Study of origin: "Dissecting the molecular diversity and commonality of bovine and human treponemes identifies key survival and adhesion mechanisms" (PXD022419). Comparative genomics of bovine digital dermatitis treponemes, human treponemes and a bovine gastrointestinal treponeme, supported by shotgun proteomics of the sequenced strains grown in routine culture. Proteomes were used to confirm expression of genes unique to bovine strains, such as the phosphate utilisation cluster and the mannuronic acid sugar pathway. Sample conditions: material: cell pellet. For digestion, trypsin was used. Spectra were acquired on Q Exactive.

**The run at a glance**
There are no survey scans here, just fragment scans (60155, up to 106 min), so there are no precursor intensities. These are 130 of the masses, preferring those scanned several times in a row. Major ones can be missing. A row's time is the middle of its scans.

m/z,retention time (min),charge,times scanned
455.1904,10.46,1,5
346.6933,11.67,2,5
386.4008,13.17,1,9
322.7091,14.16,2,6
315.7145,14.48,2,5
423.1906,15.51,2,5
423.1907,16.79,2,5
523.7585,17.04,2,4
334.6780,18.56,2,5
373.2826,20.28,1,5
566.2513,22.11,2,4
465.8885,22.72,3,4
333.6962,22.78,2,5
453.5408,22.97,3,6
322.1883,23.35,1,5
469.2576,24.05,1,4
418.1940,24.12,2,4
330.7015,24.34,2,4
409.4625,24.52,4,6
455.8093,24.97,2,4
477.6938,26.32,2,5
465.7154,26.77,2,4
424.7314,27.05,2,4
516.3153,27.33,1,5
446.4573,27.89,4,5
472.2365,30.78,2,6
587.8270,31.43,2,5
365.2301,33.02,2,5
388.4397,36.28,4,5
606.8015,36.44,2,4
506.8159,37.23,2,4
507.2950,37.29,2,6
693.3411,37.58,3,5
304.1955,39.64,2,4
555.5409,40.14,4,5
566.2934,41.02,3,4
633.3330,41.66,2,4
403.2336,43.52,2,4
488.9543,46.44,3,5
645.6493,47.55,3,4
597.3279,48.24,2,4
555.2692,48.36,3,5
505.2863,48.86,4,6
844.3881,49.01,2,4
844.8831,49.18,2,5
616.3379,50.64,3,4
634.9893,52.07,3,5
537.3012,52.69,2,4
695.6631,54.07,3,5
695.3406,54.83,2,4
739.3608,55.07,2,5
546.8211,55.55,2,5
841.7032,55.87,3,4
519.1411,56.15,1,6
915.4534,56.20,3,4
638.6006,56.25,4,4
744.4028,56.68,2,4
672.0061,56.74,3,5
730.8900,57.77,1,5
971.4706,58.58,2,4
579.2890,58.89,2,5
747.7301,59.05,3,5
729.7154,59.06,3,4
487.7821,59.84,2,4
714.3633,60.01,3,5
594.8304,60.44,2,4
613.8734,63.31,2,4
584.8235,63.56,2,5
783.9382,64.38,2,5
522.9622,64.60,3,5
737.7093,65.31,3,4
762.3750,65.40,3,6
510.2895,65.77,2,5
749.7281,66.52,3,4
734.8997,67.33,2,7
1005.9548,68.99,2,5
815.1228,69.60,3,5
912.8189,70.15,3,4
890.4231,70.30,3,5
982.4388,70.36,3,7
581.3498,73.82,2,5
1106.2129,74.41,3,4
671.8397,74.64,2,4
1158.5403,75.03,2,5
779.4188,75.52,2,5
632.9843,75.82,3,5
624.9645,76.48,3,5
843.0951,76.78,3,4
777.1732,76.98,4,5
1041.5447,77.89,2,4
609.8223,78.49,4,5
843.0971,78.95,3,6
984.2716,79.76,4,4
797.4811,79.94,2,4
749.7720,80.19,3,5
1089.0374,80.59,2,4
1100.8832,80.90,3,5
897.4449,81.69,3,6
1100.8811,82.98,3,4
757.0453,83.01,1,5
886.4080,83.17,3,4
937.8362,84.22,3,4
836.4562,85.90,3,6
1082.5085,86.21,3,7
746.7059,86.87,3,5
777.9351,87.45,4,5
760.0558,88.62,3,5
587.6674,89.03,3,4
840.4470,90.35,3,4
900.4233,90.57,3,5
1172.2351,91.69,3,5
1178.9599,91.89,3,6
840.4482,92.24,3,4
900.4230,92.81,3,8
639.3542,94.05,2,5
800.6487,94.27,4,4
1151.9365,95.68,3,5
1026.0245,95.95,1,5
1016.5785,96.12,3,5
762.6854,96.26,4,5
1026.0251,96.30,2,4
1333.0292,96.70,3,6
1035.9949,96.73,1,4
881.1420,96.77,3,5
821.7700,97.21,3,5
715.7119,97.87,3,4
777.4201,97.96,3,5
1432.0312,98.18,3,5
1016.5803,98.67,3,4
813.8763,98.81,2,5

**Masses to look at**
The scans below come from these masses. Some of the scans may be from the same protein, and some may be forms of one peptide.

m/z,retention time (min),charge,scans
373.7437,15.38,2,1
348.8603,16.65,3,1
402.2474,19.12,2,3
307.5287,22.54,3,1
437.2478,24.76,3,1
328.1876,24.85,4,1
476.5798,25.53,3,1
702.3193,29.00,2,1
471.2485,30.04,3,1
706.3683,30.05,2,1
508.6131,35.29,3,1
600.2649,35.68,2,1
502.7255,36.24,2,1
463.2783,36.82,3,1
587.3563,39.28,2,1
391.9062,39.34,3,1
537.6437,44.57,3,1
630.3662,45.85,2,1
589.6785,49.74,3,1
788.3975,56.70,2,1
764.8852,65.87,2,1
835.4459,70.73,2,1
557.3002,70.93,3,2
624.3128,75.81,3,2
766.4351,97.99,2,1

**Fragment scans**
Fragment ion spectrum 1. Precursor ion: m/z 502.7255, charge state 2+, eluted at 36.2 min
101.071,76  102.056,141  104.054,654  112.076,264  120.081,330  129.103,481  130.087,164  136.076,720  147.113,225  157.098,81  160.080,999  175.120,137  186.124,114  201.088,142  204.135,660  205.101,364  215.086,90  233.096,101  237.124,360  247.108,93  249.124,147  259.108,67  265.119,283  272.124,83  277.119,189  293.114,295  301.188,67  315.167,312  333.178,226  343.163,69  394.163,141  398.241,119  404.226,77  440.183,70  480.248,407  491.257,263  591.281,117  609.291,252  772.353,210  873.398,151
Peptide candidates:
1. MTYEFEGK - almost certain, 99%
Protein: RNA-binding protein KhpB (khpB, A0AAE6M8Q9, Treponema phagedenis)
Ions assigned:
  102.056 Imm-E
  104.054 Imm-M
  120.081 Imm-F
  129.103 y1-H2O
  130.087 y1-NH3
  136.076 Imm-Y
  147.113 y1
  186.124 y2-H2O
  204.135 y2
  205.101 a2
  215.086 b2-H2O
  233.096 b2
  237.124 internal-TY-CO
  247.108 internal-TY-H2O
  249.124 internal-EF-CO
  259.108 internal-EF-H2O
  265.119 internal-TY
  277.119 internal-EF
  293.114 internal-YE
  315.167 y3-H2O
  333.178 y3
  394.163 internal-TYE
  440.183 internal-YEF
  480.248 y4
  591.281 y5-H2O
  609.291 y5
  772.353 y6
  873.398 y7

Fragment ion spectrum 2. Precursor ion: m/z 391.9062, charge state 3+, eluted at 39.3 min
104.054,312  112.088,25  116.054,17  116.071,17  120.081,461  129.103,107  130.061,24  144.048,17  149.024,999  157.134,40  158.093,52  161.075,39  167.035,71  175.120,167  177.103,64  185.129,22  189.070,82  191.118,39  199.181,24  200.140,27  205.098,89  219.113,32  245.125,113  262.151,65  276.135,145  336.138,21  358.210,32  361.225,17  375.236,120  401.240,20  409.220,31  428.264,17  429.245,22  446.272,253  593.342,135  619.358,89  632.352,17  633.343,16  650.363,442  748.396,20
Peptide candidates:
1. LIAKEPLSFR - highly likely, 85%
Protein: Purine permease (FUT82_13435, A0A0B7GWW9, Treponema phagedenis)
Ions assigned:
  112.088 Imm-R-NH3
  120.081 Imm-F
  158.093 y1-NH3
  175.120 y1
  199.181 a2
  409.220 y3
  619.358 y5
  748.396 y6
Further peaks fit a co-eluting peptide: MGFAISR [z=2] - b2 189.070, y2 262.151, b3 336.138, y3 375.236, y4 446.272, y5 593.342, y6 650.363

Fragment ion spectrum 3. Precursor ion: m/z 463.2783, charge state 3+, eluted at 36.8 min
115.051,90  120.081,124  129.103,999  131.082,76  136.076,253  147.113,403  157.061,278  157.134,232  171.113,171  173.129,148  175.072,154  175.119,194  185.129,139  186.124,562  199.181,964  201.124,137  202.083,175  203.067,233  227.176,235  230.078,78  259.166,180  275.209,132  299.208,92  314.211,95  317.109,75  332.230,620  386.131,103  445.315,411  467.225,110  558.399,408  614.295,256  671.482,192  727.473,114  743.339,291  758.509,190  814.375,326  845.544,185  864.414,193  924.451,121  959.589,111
Peptide candidates:
1. IISDNSSILIGKK - almost certain, 99%
Protein: RNA-binding protein KhpB (khpB, A0AAE6M8Q9, Treponema phagedenis)
Ions assigned:
  129.103 y1-H2O
  147.113 y1
  157.061 internal-SS-H2O
  171.113 internal-IG
  173.129 internal-IS-CO
  175.072 internal-SS
  186.124 internal-GK
  199.181 a2
  201.124 internal-IS
  202.083 internal-NS
  203.067 internal-SD
  227.176 b2
  230.078 internal-DN
  275.209 y2
  299.208 internal-IGK
  314.211 b3
  317.109 internal-SDN
  332.230 y3
  445.315 y4
  558.399 y5
  671.482 y6
  758.509 y7
  845.544 y8
  959.589 y9
Further peaks fit a co-eluting peptide: LAEFYER [z=2] - y1 175.119, b2 185.129, y3 467.225, y4 614.295, y5 743.339, y6 814.375

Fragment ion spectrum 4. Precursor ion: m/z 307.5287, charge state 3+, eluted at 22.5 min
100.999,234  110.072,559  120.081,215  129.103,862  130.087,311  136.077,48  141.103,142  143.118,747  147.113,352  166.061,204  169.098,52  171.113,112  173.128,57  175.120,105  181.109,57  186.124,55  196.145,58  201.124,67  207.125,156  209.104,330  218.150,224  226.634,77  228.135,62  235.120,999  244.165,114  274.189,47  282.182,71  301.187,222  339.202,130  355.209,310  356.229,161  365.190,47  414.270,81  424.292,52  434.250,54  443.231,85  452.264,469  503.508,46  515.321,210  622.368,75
Peptide candidates:
1. KGLGLPHAK - almost certain, 99%
Protein: PTS sugar transporter subunit IIA (fruA, A0A0B7GQS5, Treponema phagedenis)
Ions assigned:
  110.072 Imm-H
  129.103 y1-H2O
  130.087 y1-NH3
  141.103 b3-H2O²⁺
  147.113 y1
  169.098 b2-NH3
  186.124 b2
  201.124 y2-NH3
  218.150 y2
  226.634 y4²⁺
  228.135 internal-GLG
  282.182 b3-NH3
  339.202 b4-NH3
  355.209 y3
  356.229 b4
  434.250 y4-H2O
  452.264 y4
  622.368 y6

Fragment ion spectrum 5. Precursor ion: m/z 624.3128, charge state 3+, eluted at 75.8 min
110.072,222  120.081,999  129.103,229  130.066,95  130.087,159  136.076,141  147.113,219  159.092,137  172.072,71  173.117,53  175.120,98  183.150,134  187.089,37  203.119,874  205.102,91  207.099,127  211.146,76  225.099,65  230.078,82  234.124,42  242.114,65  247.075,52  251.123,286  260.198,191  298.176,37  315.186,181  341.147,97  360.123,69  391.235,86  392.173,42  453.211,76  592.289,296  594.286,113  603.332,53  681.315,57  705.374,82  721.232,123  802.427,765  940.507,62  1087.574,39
Peptide candidates:
1. TSAYFAWEIPLSIGC(cam)R - highly likely, 90%
Protein: DUF3575 domain-containing protein (FUT82_13660, A0AAE6IX44, Treponema phagedenis)
Ions assigned:
  120.081 Imm-F
  136.076 Imm-Y
  159.092 Imm-W
  175.120 y1
  242.114 b3-H2O
  298.176 internal-PLS
  392.173 y3
  453.211 internal-AYFA
  592.289 y5
  705.374 y6
  802.427 y7

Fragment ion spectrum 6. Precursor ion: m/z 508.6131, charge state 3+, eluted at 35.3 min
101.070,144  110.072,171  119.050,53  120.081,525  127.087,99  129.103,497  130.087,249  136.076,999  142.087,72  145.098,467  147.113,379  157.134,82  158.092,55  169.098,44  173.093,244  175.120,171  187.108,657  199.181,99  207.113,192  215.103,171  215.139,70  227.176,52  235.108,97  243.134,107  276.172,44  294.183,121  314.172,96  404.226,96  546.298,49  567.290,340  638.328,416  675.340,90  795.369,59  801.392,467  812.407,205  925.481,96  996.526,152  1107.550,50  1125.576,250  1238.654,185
Peptide candidates:
1. TAILEALHERENK - almost certain, 99%
Protein: PTS sugar transporter subunit IIA (fruA, A0A0B7GQS5, Treponema phagedenis)
Ions assigned:
  110.072 Imm-H
  129.103 y1-H2O
  130.087 y1-NH3
  145.098 a2
  147.113 y1
  173.093 b2
  314.172 internal-LEA
  546.298 y4
  675.340 y5
  795.369 y6-NH3
  812.407 y6
  925.481 y7
  996.526 y8
  1107.550 y9-H2O
  1125.576 y9
  1238.654 y10
Further peaks fit a co-eluting peptide: DVYAYTGAR [z=2] - y1 175.120, b2 215.103, y4 404.226, y5 567.290, y6 638.328, y7 801.392

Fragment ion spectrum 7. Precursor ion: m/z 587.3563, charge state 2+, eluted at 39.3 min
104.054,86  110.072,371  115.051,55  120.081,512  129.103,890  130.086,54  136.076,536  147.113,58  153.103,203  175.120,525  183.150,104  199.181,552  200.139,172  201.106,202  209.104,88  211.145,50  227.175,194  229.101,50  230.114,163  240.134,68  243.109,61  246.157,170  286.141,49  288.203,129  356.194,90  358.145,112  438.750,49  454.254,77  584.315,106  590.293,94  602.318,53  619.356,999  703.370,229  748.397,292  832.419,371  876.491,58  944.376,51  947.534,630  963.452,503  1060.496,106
Same neutral mass as scan 2, in a different charge state and at about the same time. Recurring here: scan 2's y1, y5 and y6.
Peptide candidates:
1. LIAKEPLSFR - almost certain, 99%
Protein: Purine permease (FUT82_13435, A0A0B7GWW9, Treponema phagedenis)
Ions assigned:
  120.081 Imm-F
  175.120 y1
  199.181 a2
  200.139 internal-AK
  227.175 b2
  438.750 y7²⁺
  619.356 y5
  748.397 y6
  876.491 y7
  947.534 y8
Further peaks fit a co-eluting peptide: IPMELNTEAR [z=2] - b2 211.145, y2 246.157, b5 584.315, y5 590.293, y6 703.370, y7 832.419, y8 963.452

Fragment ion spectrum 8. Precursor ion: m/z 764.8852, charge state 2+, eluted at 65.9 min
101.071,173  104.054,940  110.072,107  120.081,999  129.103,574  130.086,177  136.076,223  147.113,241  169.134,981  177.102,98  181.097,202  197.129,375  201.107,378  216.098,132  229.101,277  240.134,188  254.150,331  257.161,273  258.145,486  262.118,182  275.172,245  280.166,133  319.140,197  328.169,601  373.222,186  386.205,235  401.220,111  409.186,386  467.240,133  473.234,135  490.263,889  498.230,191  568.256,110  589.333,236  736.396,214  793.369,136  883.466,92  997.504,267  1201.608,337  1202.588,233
Peptide candidates:
1. MPVGFNFFVSQQK - almost certain, 99%
Protein: DUF3575 domain-containing protein (FUT82_13660, A0AAE6IX44, Treponema phagedenis)
Ions assigned:
  101.071 Imm-Q
  104.054 Imm-M
  120.081 Imm-F
  129.103 y1-H2O
  130.086 y1-NH3
  147.113 y1
  169.134 internal-PV-CO
  197.129 internal-PV
  201.107 a2
  216.098 internal-SQ
  229.101 b2
  254.150 internal-PVG
  257.161 y2-H2O
  258.145 y2-NH3
  262.118 internal-FN
  275.172 y2
  319.140 internal-GFN
  328.169 b3
  386.205 y3-NH3
  401.220 internal-PVGF
  409.186 internal-FNF
  473.234 y4-NH3
  490.263 y4
  589.333 y5
  736.396 y6
  793.369 b7
  883.466 y7
  997.504 y8
  1201.608 y10

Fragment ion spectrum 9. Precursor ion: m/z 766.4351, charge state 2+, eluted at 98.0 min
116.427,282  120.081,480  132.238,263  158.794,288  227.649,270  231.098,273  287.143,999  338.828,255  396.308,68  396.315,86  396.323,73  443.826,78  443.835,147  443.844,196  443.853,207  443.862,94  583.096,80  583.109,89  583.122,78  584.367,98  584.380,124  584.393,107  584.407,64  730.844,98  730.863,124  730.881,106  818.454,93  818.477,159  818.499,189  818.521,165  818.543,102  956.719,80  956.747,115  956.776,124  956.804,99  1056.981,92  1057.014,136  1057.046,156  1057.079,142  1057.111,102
Peptide candidates:
1. (ac)-MLLSNIFSPLNIK - highly likely, 90%
Protein: PTS sugar transporter subunit IIA (fruA, A0A0B7GQS5, Treponema phagedenis)
Ions assigned:
  120.081 Imm-F
  287.143 b2
  584.380 y5
  818.477 y7

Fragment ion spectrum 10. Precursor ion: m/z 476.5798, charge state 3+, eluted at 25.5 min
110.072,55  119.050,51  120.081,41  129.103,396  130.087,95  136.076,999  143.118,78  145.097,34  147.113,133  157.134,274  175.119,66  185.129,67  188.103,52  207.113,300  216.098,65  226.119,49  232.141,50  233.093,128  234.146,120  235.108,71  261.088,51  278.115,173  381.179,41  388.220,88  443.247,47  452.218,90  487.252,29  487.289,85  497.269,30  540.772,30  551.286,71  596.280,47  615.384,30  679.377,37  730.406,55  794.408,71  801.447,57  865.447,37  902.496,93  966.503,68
Peptide candidates:
1. LAYNTADKVAM(ox)SK - almost certain, 99%
Protein: RNA-binding protein KhpB (khpB, A0AAE6M8Q9, Treponema phagedenis)
Ions assigned:
  129.103 y1-H2O
  130.087 y1-NH3
  136.076 Imm-Y
  147.113 y1
  157.134 a2
  185.129 b2
  188.103 internal-NT-CO
  207.113 internal-AY-CO
  216.098 internal-NT
  234.146 y2
  235.108 internal-AY
  278.115 internal-YN
  381.179 y3
  388.220 y4-CH4SO
  452.218 y4
  487.289 y5-CH4SO
  540.772 y10²⁺
  551.286 y5
  615.384 y6-CH4SO
  679.377 y6
  730.406 y7-CH4SO
  794.408 y7
  801.447 y8-CH4SO
  865.447 y8
  902.496 y9-CH4SO
  966.503 y9

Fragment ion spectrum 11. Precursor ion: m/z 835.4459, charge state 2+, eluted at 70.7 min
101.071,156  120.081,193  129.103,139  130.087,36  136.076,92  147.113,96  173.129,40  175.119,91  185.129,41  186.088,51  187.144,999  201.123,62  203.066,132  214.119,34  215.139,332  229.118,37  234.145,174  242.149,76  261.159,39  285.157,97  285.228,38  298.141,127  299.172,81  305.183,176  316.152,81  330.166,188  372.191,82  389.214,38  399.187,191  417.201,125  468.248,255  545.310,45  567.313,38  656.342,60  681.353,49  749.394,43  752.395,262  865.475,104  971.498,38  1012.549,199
Peptide candidates:
1. TLDSLQFLANVYASK - almost certain, 99%
Protein: RNA-binding protein KhpB (khpB, A0AAE6M8Q9, Treponema phagedenis)
Ions assigned:
  101.071 Imm-Q
  120.081 Imm-F
  129.103 y1-H2O
  130.087 y1-NH3
  136.076 Imm-Y
  147.113 y1
  173.129 internal-SL-CO
  185.129 internal-LA
  186.088 internal-AN
  187.144 a2
  201.123 internal-SL
  203.066 internal-DS
  214.119 internal-NV
  215.139 b2
  229.118 internal-LD
  234.145 y2
  242.149 internal-LQ
  261.159 internal-FL
  285.157 internal-ANV
  298.141 internal-LDS-H2O
  299.172 internal-LAN
  305.183 y3
  316.152 internal-LDS
  330.166 b3
  399.187 b4-H2O
  417.201 b4
  468.248 y4
  567.313 y5
  681.353 y6
  752.395 y7
  865.475 y8
  1012.549 y9

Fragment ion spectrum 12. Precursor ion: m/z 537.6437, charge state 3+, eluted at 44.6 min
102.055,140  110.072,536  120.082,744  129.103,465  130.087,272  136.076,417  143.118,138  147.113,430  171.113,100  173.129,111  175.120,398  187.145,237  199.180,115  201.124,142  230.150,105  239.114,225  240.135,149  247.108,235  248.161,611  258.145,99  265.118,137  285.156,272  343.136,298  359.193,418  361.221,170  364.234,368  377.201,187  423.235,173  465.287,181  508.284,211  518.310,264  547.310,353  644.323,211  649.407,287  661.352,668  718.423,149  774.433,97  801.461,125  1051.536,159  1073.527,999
Peptide candidates:
1. LIHTALSTINGIETK - almost certain, 99%
Protein: RNA-binding protein KhpB (khpB, A0AAE6M8Q9, Treponema phagedenis)
Ions assigned:
  102.055 Imm-E
  110.072 Imm-H
  129.103 y1-H2O
  130.087 y1-NH3
  143.118 internal-GI-CO
  147.113 y1
  171.113 internal-GI
  173.129 internal-LS-CO
  199.180 a2
  201.124 internal-LS
  230.150 y2-H2O
  239.114 internal-HT
  248.161 y2
  285.156 internal-ING
  359.193 y3-H2O
  364.234 b3
  377.201 y3
  423.235 internal-IHTA
  465.287 b4
  518.310 b5-H2O
  547.310 y5
  644.323 y6-NH3
  649.407 b6
  661.352 y6
  718.423 b7-H2O
  774.433 y7

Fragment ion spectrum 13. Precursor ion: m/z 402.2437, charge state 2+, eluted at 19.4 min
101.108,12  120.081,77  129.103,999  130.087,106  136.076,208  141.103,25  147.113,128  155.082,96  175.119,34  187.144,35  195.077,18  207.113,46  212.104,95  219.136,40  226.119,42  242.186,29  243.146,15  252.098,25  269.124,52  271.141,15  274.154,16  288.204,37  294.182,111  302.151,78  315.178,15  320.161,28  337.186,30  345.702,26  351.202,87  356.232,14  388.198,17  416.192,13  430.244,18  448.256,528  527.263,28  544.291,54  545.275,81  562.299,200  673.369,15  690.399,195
Peptide candidates:
1. IKNPGFK - almost certain, 99%
Protein: RNA-binding protein KhpB (khpB, A0AAE6M8Q9, Treponema phagedenis)
Ions assigned:
  101.108 Imm-K
  120.081 Imm-F
  129.103 y1-H2O
  130.087 y1-NH3
  147.113 y1
  155.082 internal-PG
  212.104 internal-NP
  242.186 b2
  243.146 internal-KN
  269.124 internal-NPG
  294.182 y2
  302.151 internal-PGF
  337.186 y6-NH3²⁺
  345.702 y6²⁺
  351.202 y3
  356.232 b3
  416.192 internal-NPGF
  430.244 y4-H2O
  448.256 y4
  545.275 y5-NH3
  562.299 y5
  673.369 y6-NH3
  690.399 y6

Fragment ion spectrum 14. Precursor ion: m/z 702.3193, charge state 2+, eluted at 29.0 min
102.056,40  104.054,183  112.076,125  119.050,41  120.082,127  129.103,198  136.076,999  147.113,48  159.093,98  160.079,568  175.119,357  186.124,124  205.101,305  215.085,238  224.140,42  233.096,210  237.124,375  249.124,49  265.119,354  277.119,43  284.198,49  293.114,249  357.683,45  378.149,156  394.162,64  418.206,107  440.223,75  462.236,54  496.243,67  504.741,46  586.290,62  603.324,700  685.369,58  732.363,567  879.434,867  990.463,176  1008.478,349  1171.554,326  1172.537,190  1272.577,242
Relative to scan 1, this peptide measures about 399.19 Da heavier. The peaks in common include that scan's b2. Moved by the same mass: that scan's y2 to 603.324 (y5 here), y3 to 732.363 (y6 here), y4 to 879.434 (y7 here), y5 to 1008.478 (y8 here), y6 to 1171.554 (y9 here).
Peptide candidates:
1. MTYEFEGKNER - almost certain, 99%
Protein: RNA-binding protein KhpB (khpB, A0AAE6M8Q9, Treponema phagedenis)
Ions assigned:
  102.056 Imm-E
  104.054 Imm-M
  120.082 Imm-F
  136.076 Imm-Y
  175.119 y1
  186.124 internal-GK
  205.101 a2
  215.085 b2-H2O
  233.096 b2
  237.124 internal-TY-CO
  249.124 internal-EF-CO
  265.119 internal-TY
  277.119 internal-EF
  293.114 internal-YE
  357.683 y6-H2O²⁺
  378.149 b3-H2O
  394.162 internal-TYE
  418.206 y3
  440.223 y7²⁺
  462.236 internal-FEGK
  504.741 y8²⁺
  586.290 y5-NH3
  603.324 y5
  732.363 y6
  879.434 y7
  990.463 y8-H2O
  1008.478 y8
  1171.554 y9
  1272.577 y10

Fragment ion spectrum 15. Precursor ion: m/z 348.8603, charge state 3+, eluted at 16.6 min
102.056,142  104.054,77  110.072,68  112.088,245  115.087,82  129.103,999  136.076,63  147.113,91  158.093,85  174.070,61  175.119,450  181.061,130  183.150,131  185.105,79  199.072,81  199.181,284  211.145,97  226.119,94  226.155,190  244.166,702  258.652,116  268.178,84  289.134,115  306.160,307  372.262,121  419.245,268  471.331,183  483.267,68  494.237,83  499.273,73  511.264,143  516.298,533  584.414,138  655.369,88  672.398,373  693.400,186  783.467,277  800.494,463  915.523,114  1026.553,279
Peptide candidates:
1. EDKRPLMR - almost certain, 99%
Protein: RNA-binding protein KhpB (khpB, A0AAE6M8Q9, Treponema phagedenis)
Ions assigned:
  102.056 a1
  104.054 Imm-M
  112.088 Imm-R-NH3
  158.093 y1-NH3
  175.119 y1
  183.150 internal-PL-CO
  211.145 internal-PL
  258.652 y4²⁺
  289.134 y2-NH3
  306.160 y2
  419.245 y3
  499.273 y4-NH3
  511.264 b4-H2O
  516.298 y4
  655.369 y5-NH3
  672.398 y5
  783.467 y6-NH3
  800.494 y6
  915.523 y7

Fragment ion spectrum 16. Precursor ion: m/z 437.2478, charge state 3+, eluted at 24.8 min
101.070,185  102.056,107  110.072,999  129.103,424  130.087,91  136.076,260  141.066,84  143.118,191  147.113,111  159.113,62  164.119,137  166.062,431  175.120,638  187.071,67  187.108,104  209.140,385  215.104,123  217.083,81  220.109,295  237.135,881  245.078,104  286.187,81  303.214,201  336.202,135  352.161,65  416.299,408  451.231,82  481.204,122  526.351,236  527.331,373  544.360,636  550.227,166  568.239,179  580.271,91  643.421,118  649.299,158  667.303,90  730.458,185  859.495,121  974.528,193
Peptide candidates:
1. VHVDESVQLKR - almost certain, 99%
Protein: RNA-binding protein KhpB (khpB, A0AAE6M8Q9, Treponema phagedenis)
Ions assigned:
  101.070 Imm-Q
  102.056 Imm-E
  110.072 Imm-H
  159.113 internal-SV-CO
  175.120 y1
  187.108 internal-SV
  209.140 a2
  215.104 internal-VD
  217.083 internal-ES
  237.135 b2
  245.078 internal-DE
  286.187 y2-NH3
  303.214 y2
  336.202 b3
  352.161 internal-HVD
  416.299 y3
  451.231 b4
  481.204 internal-HVDE
  527.331 y4-NH3
  544.360 y4
  580.271 b5
  643.421 y5
  649.299 b6-H2O
  667.303 b6
  730.458 y6
  859.495 y7
  974.528 y8

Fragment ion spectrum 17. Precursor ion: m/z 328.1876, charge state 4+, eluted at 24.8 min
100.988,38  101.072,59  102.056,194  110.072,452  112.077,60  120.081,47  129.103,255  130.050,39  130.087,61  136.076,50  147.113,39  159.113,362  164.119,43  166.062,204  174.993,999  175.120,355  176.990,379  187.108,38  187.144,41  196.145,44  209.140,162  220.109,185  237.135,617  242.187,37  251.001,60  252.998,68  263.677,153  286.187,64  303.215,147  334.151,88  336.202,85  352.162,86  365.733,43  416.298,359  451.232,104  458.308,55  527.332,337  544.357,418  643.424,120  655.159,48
Same neutral mass as scan 16, in a different charge state and at about the same time. Shared peaks include that scan's b2, b3, b4, y1, y2, y3, y4 and y5.
Peptide candidates:
1. VHVDESVQLKR - almost certain, 99%
Protein: RNA-binding protein KhpB (khpB, A0AAE6M8Q9, Treponema phagedenis)
Ions assigned:
  101.072 Imm-Q
  102.056 Imm-E
  110.072 Imm-H
  159.113 internal-SV-CO
  175.120 y1
  187.108 internal-SV
  209.140 a2
  237.135 b2
  242.187 internal-LK
  286.187 y2-NH3
  303.215 y2
  336.202 b3
  352.162 internal-HVD
  365.733 y6²⁺
  416.298 y3
  451.232 b4
  527.332 y4-NH3
  544.357 y4
  643.424 y5

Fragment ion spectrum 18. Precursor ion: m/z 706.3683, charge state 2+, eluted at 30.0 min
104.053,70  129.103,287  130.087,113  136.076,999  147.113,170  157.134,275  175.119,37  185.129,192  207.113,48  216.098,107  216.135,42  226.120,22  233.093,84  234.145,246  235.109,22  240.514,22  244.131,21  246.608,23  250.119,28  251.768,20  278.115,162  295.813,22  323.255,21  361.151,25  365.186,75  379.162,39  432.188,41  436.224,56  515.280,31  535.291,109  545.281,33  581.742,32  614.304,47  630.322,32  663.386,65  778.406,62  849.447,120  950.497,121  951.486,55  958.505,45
Against scan 10, the neutral mass is about 16.00 Da lighter. Recurring here: that scan's b2, y1 and y2. Shifted by that mass: scan 10's y3 to 365.186, y4 to 436.224, y5 to 535.291, y6 to 663.386, y7 to 778.406.
Peptide candidates:
1. LAYNTADKVAMSK - almost certain, 99%
Protein: RNA-binding protein KhpB (khpB, A0AAE6M8Q9, Treponema phagedenis)
Ions assigned:
  104.053 Imm-M
  129.103 y1-H2O
  130.087 y1-NH3
  136.076 Imm-Y
  147.113 y1
  157.134 a2
  185.129 b2
  207.113 internal-AY-CO
  216.098 internal-NT
  216.135 y2-H2O
  234.145 y2
  235.109 internal-AY
  244.131 internal-DK
  250.119 internal-YN-CO
  278.115 internal-YN
  361.151 internal-YNT-H2O
  365.186 y3
  379.162 internal-YNT
  436.224 y4
  515.280 b10-H2O²⁺
  535.291 y5
  545.281 b5-H2O
  614.304 y11²⁺
  663.386 y6
  778.406 y7
  849.447 y8
  950.497 y9
  958.505 b9-H2O

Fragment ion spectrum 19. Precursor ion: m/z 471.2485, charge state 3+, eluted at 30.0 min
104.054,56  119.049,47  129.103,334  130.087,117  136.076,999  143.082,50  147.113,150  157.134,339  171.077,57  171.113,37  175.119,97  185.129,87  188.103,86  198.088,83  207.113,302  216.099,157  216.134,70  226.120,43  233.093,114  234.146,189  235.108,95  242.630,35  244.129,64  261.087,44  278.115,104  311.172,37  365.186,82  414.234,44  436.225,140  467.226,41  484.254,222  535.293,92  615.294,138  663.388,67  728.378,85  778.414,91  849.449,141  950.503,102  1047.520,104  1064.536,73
Same neutral mass as scan 18, at another charge and at about the same time. Shared peaks include that scan's y2, y3, y4, y5, y6, y7, y8 and y9.
Peptide candidates:
1. LAYNTADKVAMSK - almost certain, 99%
Protein: RNA-binding protein KhpB (khpB, A0AAE6M8Q9, Treponema phagedenis)
Ions assigned:
  104.054 Imm-M
  129.103 y1-H2O
  130.087 y1-NH3
  136.076 Imm-Y
  147.113 y1
  157.134 a2
  171.113 internal-VA
  185.129 b2
  188.103 internal-NT-CO
  198.088 internal-NT-H2O
  207.113 internal-AY-CO
  216.099 internal-NT
  216.134 y2-H2O
  234.146 y2
  235.108 internal-AY
  244.129 internal-DK
  278.115 internal-YN
  365.186 y3
  414.234 internal-ADKV
  436.225 y4
  535.293 y5
  663.388 y6
  778.414 y7
  849.449 y8
  950.503 y9
  1047.520 y10-NH3
  1064.536 y10

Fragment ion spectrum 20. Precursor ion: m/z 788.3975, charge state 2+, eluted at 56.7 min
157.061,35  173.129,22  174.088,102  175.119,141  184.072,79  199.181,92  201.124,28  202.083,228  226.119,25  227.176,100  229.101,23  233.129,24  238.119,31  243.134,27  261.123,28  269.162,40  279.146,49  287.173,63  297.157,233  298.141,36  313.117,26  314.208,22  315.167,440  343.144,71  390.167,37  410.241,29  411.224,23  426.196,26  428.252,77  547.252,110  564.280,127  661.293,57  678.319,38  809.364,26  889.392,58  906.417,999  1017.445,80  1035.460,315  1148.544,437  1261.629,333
Peptide candidates:
1. NSILLEPMNPYER - almost certain, 99%
Protein: RNA-binding protein KhpB (khpB, A0AAE6M8Q9, Treponema phagedenis)
Ions assigned:
  173.129 internal-SI-CO
  174.088 a2
  175.119 y1
  184.072 b2-H2O
  199.181 internal-IL-CO
  201.124 internal-SI
  202.083 b2
  227.176 internal-IL
  229.101 internal-PM
  233.129 internal-PY-CO
  243.134 internal-LE
  261.123 internal-PY
  287.173 a3
  297.157 b3-H2O
  298.141 b3-NH3
  314.208 internal-SIL
  315.167 b3
  343.144 internal-PMN
  390.167 internal-PYE
  410.241 b4-H2O
  411.224 b4-NH3
  428.252 b4
  547.252 y4-NH3
  564.280 y4
  661.293 y5-NH3
  678.319 y5
  809.364 y6
  889.392 y7-NH3
  906.417 y7
  1017.445 y8-H2O
  1035.460 y8
  1148.544 y9
  1261.629 y10

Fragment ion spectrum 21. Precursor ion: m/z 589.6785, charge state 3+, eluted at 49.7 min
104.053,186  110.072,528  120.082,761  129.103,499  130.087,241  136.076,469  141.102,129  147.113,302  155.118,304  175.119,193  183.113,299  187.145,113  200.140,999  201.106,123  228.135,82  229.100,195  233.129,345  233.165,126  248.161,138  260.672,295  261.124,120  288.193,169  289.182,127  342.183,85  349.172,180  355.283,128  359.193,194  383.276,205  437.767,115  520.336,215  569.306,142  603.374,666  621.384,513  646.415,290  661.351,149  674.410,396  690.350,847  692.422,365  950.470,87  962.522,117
Relative to scan 12, the neutral mass is about 156.10 Da heavier. Recurring here: that scan's y1, y2 and y6. Shifted by that mass: that scan's b3 to 520.336 (b4 here), b4 to 621.384 (b5 here).
Peptide candidates:
1. RLIHTALSTINGIETK - almost certain, 99%
Protein: RNA-binding protein KhpB (khpB, A0AAE6M8Q9, Treponema phagedenis)
Ions assigned:
  110.072 Imm-H
  129.103 y1-H2O
  130.087 y1-NH3
  147.113 y1
  248.161 y2
  260.672 b4²⁺
  355.283 a3
  359.193 y3-H2O
  383.276 b3
  437.767 b8-H2O²⁺
  520.336 b4
  603.374 b5-H2O
  621.384 b5
  661.351 y6
  674.410 b6-H2O
  692.422 b6
  962.522 y9

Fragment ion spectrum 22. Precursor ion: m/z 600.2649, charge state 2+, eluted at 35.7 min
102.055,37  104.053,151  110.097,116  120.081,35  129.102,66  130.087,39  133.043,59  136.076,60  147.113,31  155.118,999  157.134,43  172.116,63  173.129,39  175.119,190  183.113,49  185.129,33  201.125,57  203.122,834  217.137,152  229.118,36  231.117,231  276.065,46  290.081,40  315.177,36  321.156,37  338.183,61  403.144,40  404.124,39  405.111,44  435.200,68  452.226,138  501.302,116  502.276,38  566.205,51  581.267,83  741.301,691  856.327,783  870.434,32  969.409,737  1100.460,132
Peptide candidates:
1. VMLDC(cam)ENYR - almost certain, 99%
Protein: RNA-binding protein KhpB (khpB, A0AAE6M8Q9, Treponema phagedenis)
Ions assigned:
  102.055 Imm-E
  104.053 Imm-M
  133.043 Imm-C(cam)
  136.076 Imm-Y
  175.119 y1
  201.125 internal-LD-CO
  203.122 a2
  229.118 internal-LD
  231.117 b2
  276.065 internal-DC(cam)
  290.081 internal-C(cam)E
  321.156 y2-NH3
  338.183 y2
  404.124 internal-C(cam)EN
  405.111 internal-DC(cam)E
  435.200 y3-NH3
  452.226 y3
  581.267 y4
  741.301 y5
  856.327 y6
  969.409 y7
  1100.460 y8

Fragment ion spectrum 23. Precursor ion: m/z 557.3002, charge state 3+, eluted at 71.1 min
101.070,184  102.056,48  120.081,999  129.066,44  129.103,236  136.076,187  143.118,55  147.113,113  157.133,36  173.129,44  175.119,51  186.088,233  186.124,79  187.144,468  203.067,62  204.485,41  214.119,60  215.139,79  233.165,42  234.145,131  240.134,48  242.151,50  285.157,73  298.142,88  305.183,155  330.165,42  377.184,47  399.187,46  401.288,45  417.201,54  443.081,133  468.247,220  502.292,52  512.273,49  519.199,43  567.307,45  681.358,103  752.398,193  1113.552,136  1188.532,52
Same neutral mass as scan 11, at another charge and at about the same time. Shared peaks include scan 11's b4, y1, y2, y3, y4, y5, y6 and y7.
Peptide candidates:
1. TLDSLQFLANVYASK - almost certain, 99%
Protein: RNA-binding protein KhpB (khpB, A0AAE6M8Q9, Treponema phagedenis)
Ions assigned:
  101.070 Imm-Q
  120.081 Imm-F
  129.103 y1-H2O
  136.076 Imm-Y
  147.113 y1
  186.088 internal-AN
  186.124 internal-NV-CO
  187.144 a2
  203.067 internal-DS
  214.119 internal-NV
  215.139 b2
  234.145 y2
  242.151 internal-LQ
  285.157 internal-ANV
  305.183 y3
  330.165 b3
  377.184 internal-NVY
  399.187 b4-H2O
  417.201 b4
  468.247 y4
  512.273 b5-H2O
  567.307 y5
  681.358 y6
  752.398 y7

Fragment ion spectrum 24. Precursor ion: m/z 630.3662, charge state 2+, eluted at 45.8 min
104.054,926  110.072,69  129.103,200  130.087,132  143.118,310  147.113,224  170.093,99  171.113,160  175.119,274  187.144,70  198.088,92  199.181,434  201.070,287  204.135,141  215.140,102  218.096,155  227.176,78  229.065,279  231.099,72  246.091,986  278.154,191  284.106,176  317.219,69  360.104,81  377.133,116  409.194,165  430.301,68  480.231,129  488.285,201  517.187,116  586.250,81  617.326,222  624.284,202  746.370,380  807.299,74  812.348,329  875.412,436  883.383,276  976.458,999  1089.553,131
Against scan 3, this peptide measures about 128.10 Da lighter. Recurring here: that scan's b2 and y1. Moved by the same mass: scan 3's y3 to 204.135 (y2 here), y4 to 317.219 (y3 here), y5 to 430.301 (y4 here).
Peptide candidates:
1. IISDNSSILIGK - highly likely, 90%
Protein: RNA-binding protein KhpB (khpB, A0AAE6M8Q9, Treponema phagedenis)
Ions assigned:
  129.103 y1-H2O
  130.087 y1-NH3
  147.113 y1
  199.181 a2
  204.135 y2
  227.176 b2
  317.219 y3
  430.301 y4
Further peaks fit a co-eluting peptide: MNMAGMGSAMMK [z=2] - b2 246.091, y2 278.154, b3 377.133, y3 409.194, y4 480.231, y6 624.284, y8 812.348, y9 883.383

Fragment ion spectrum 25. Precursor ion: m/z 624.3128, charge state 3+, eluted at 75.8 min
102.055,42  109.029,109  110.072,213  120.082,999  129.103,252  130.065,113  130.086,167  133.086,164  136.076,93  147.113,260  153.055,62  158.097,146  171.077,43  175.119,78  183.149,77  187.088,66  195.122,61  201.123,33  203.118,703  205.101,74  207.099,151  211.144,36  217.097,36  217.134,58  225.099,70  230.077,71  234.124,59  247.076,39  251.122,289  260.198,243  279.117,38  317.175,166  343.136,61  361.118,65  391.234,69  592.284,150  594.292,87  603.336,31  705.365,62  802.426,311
The same precursor as scan 5 and at about the same time. Recurring here: that scan's y1, y5, y6 and y7.
Peptide candidates:
1. TSAYFAWEIPLSIGC(cam)R - highly likely, 90%
Protein: DUF3575 domain-containing protein (FUT82_13660, A0AAE6IX44, Treponema phagedenis)
Ions assigned:
  102.055 Imm-E
  120.082 Imm-F
  136.076 Imm-Y
  171.077 b2-H2O
  175.119 y1
  592.284 y5
  705.365 y6
  802.426 y7

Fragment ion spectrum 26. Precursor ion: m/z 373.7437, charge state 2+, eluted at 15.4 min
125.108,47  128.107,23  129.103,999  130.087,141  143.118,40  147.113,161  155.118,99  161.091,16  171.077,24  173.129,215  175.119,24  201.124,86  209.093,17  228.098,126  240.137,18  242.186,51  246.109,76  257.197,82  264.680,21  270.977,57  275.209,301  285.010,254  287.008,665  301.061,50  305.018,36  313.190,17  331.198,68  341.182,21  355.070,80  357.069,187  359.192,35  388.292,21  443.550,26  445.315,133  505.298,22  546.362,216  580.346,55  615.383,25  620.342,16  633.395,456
Peptide candidates:
1. LSTGIKK - almost certain, 98%
Protein: PTS sugar transporter subunit IIA (fruA, A0A0B7GQS5, Treponema phagedenis)
Ions assigned:
  129.103 y1-H2O
  130.087 y1-NH3
  147.113 y1
  173.129 a2
  201.124 b2
  228.098 internal-STG-H2O
  246.109 internal-STG
  257.197 y2-H2O
  264.680 y5-H2O²⁺
  275.209 y2
  331.198 a4
  341.182 b4-H2O
  359.192 b4
  388.292 y3
  445.315 y4
  546.362 y5
  615.383 y6-H2O
  633.395 y6

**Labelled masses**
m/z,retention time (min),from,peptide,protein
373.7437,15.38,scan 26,LSTGIKK,fruA
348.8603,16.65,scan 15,EDKRPLMR,khpB
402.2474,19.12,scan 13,IKNPGFK,khpB
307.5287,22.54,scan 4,KGLGLPHAK,fruA
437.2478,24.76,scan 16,VHVDESVQLKR,khpB
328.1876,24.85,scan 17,VHVDESVQLKR,khpB
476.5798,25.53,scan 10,LAYNTADKVAM(ox)SK,khpB
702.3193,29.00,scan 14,MTYEFEGKNER,khpB
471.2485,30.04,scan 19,LAYNTADKVAMSK,khpB
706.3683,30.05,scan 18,LAYNTADKVAMSK,khpB
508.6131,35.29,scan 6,TAILEALHERENK,fruA
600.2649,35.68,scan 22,VMLDC(cam)ENYR,khpB
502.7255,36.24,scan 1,MTYEFEGK,khpB
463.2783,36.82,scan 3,IISDNSSILIGKK,khpB
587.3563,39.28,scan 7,LIAKEPLSFR,Purine permease (A0A0B7GWW9)
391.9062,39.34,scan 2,LIAKEPLSFR,Purine permease (A0A0B7GWW9)
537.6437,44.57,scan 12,LIHTALSTINGIETK,khpB
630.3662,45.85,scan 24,IISDNSSILIGK,khpB
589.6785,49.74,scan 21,RLIHTALSTINGIETK,khpB
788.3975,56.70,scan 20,NSILLEPMNPYER,khpB
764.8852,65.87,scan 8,MPVGFNFFVSQQK,DUF3575 domain-containing protein (A0AAE6IX44)
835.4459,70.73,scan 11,TLDSLQFLANVYASK,khpB
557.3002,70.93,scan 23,TLDSLQFLANVYASK,khpB
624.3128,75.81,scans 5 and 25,TSAYFAWEIPLSIGC(cam)R,DUF3575 domain-containing protein (A0AAE6IX44)
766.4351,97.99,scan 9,(ac)-MLLSNIFSPLNIK,fruA

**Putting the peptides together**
- Scans 1, 3, 10, 11, 12, 13, 14, 15, 16, 17, 18, 19, 20, 21, 22, 23 and 24: 13 peptides of RNA-binding protein KhpB (khpB, A0AAE6M8Q9, Treponema phagedenis). These scans cover residues 1-11, 50-60, 108-128, 131-161 and 171-212 of its 229 residues.
- Scans 4, 6, 9 and 26: 4 peptides of PTS sugar transporter subunit IIA (fruA, A0A0B7GQS5, Treponema phagedenis). These scans cover residues 1-13 and 43-70 of its 158 residues.
- Scans 5, 8 and 25: 2 peptides of DUF3575 domain-containing protein (FUT82_13660, A0AAE6IX44, Treponema phagedenis). These scans cover residues 122-134 and 158-173 of its 176 residues.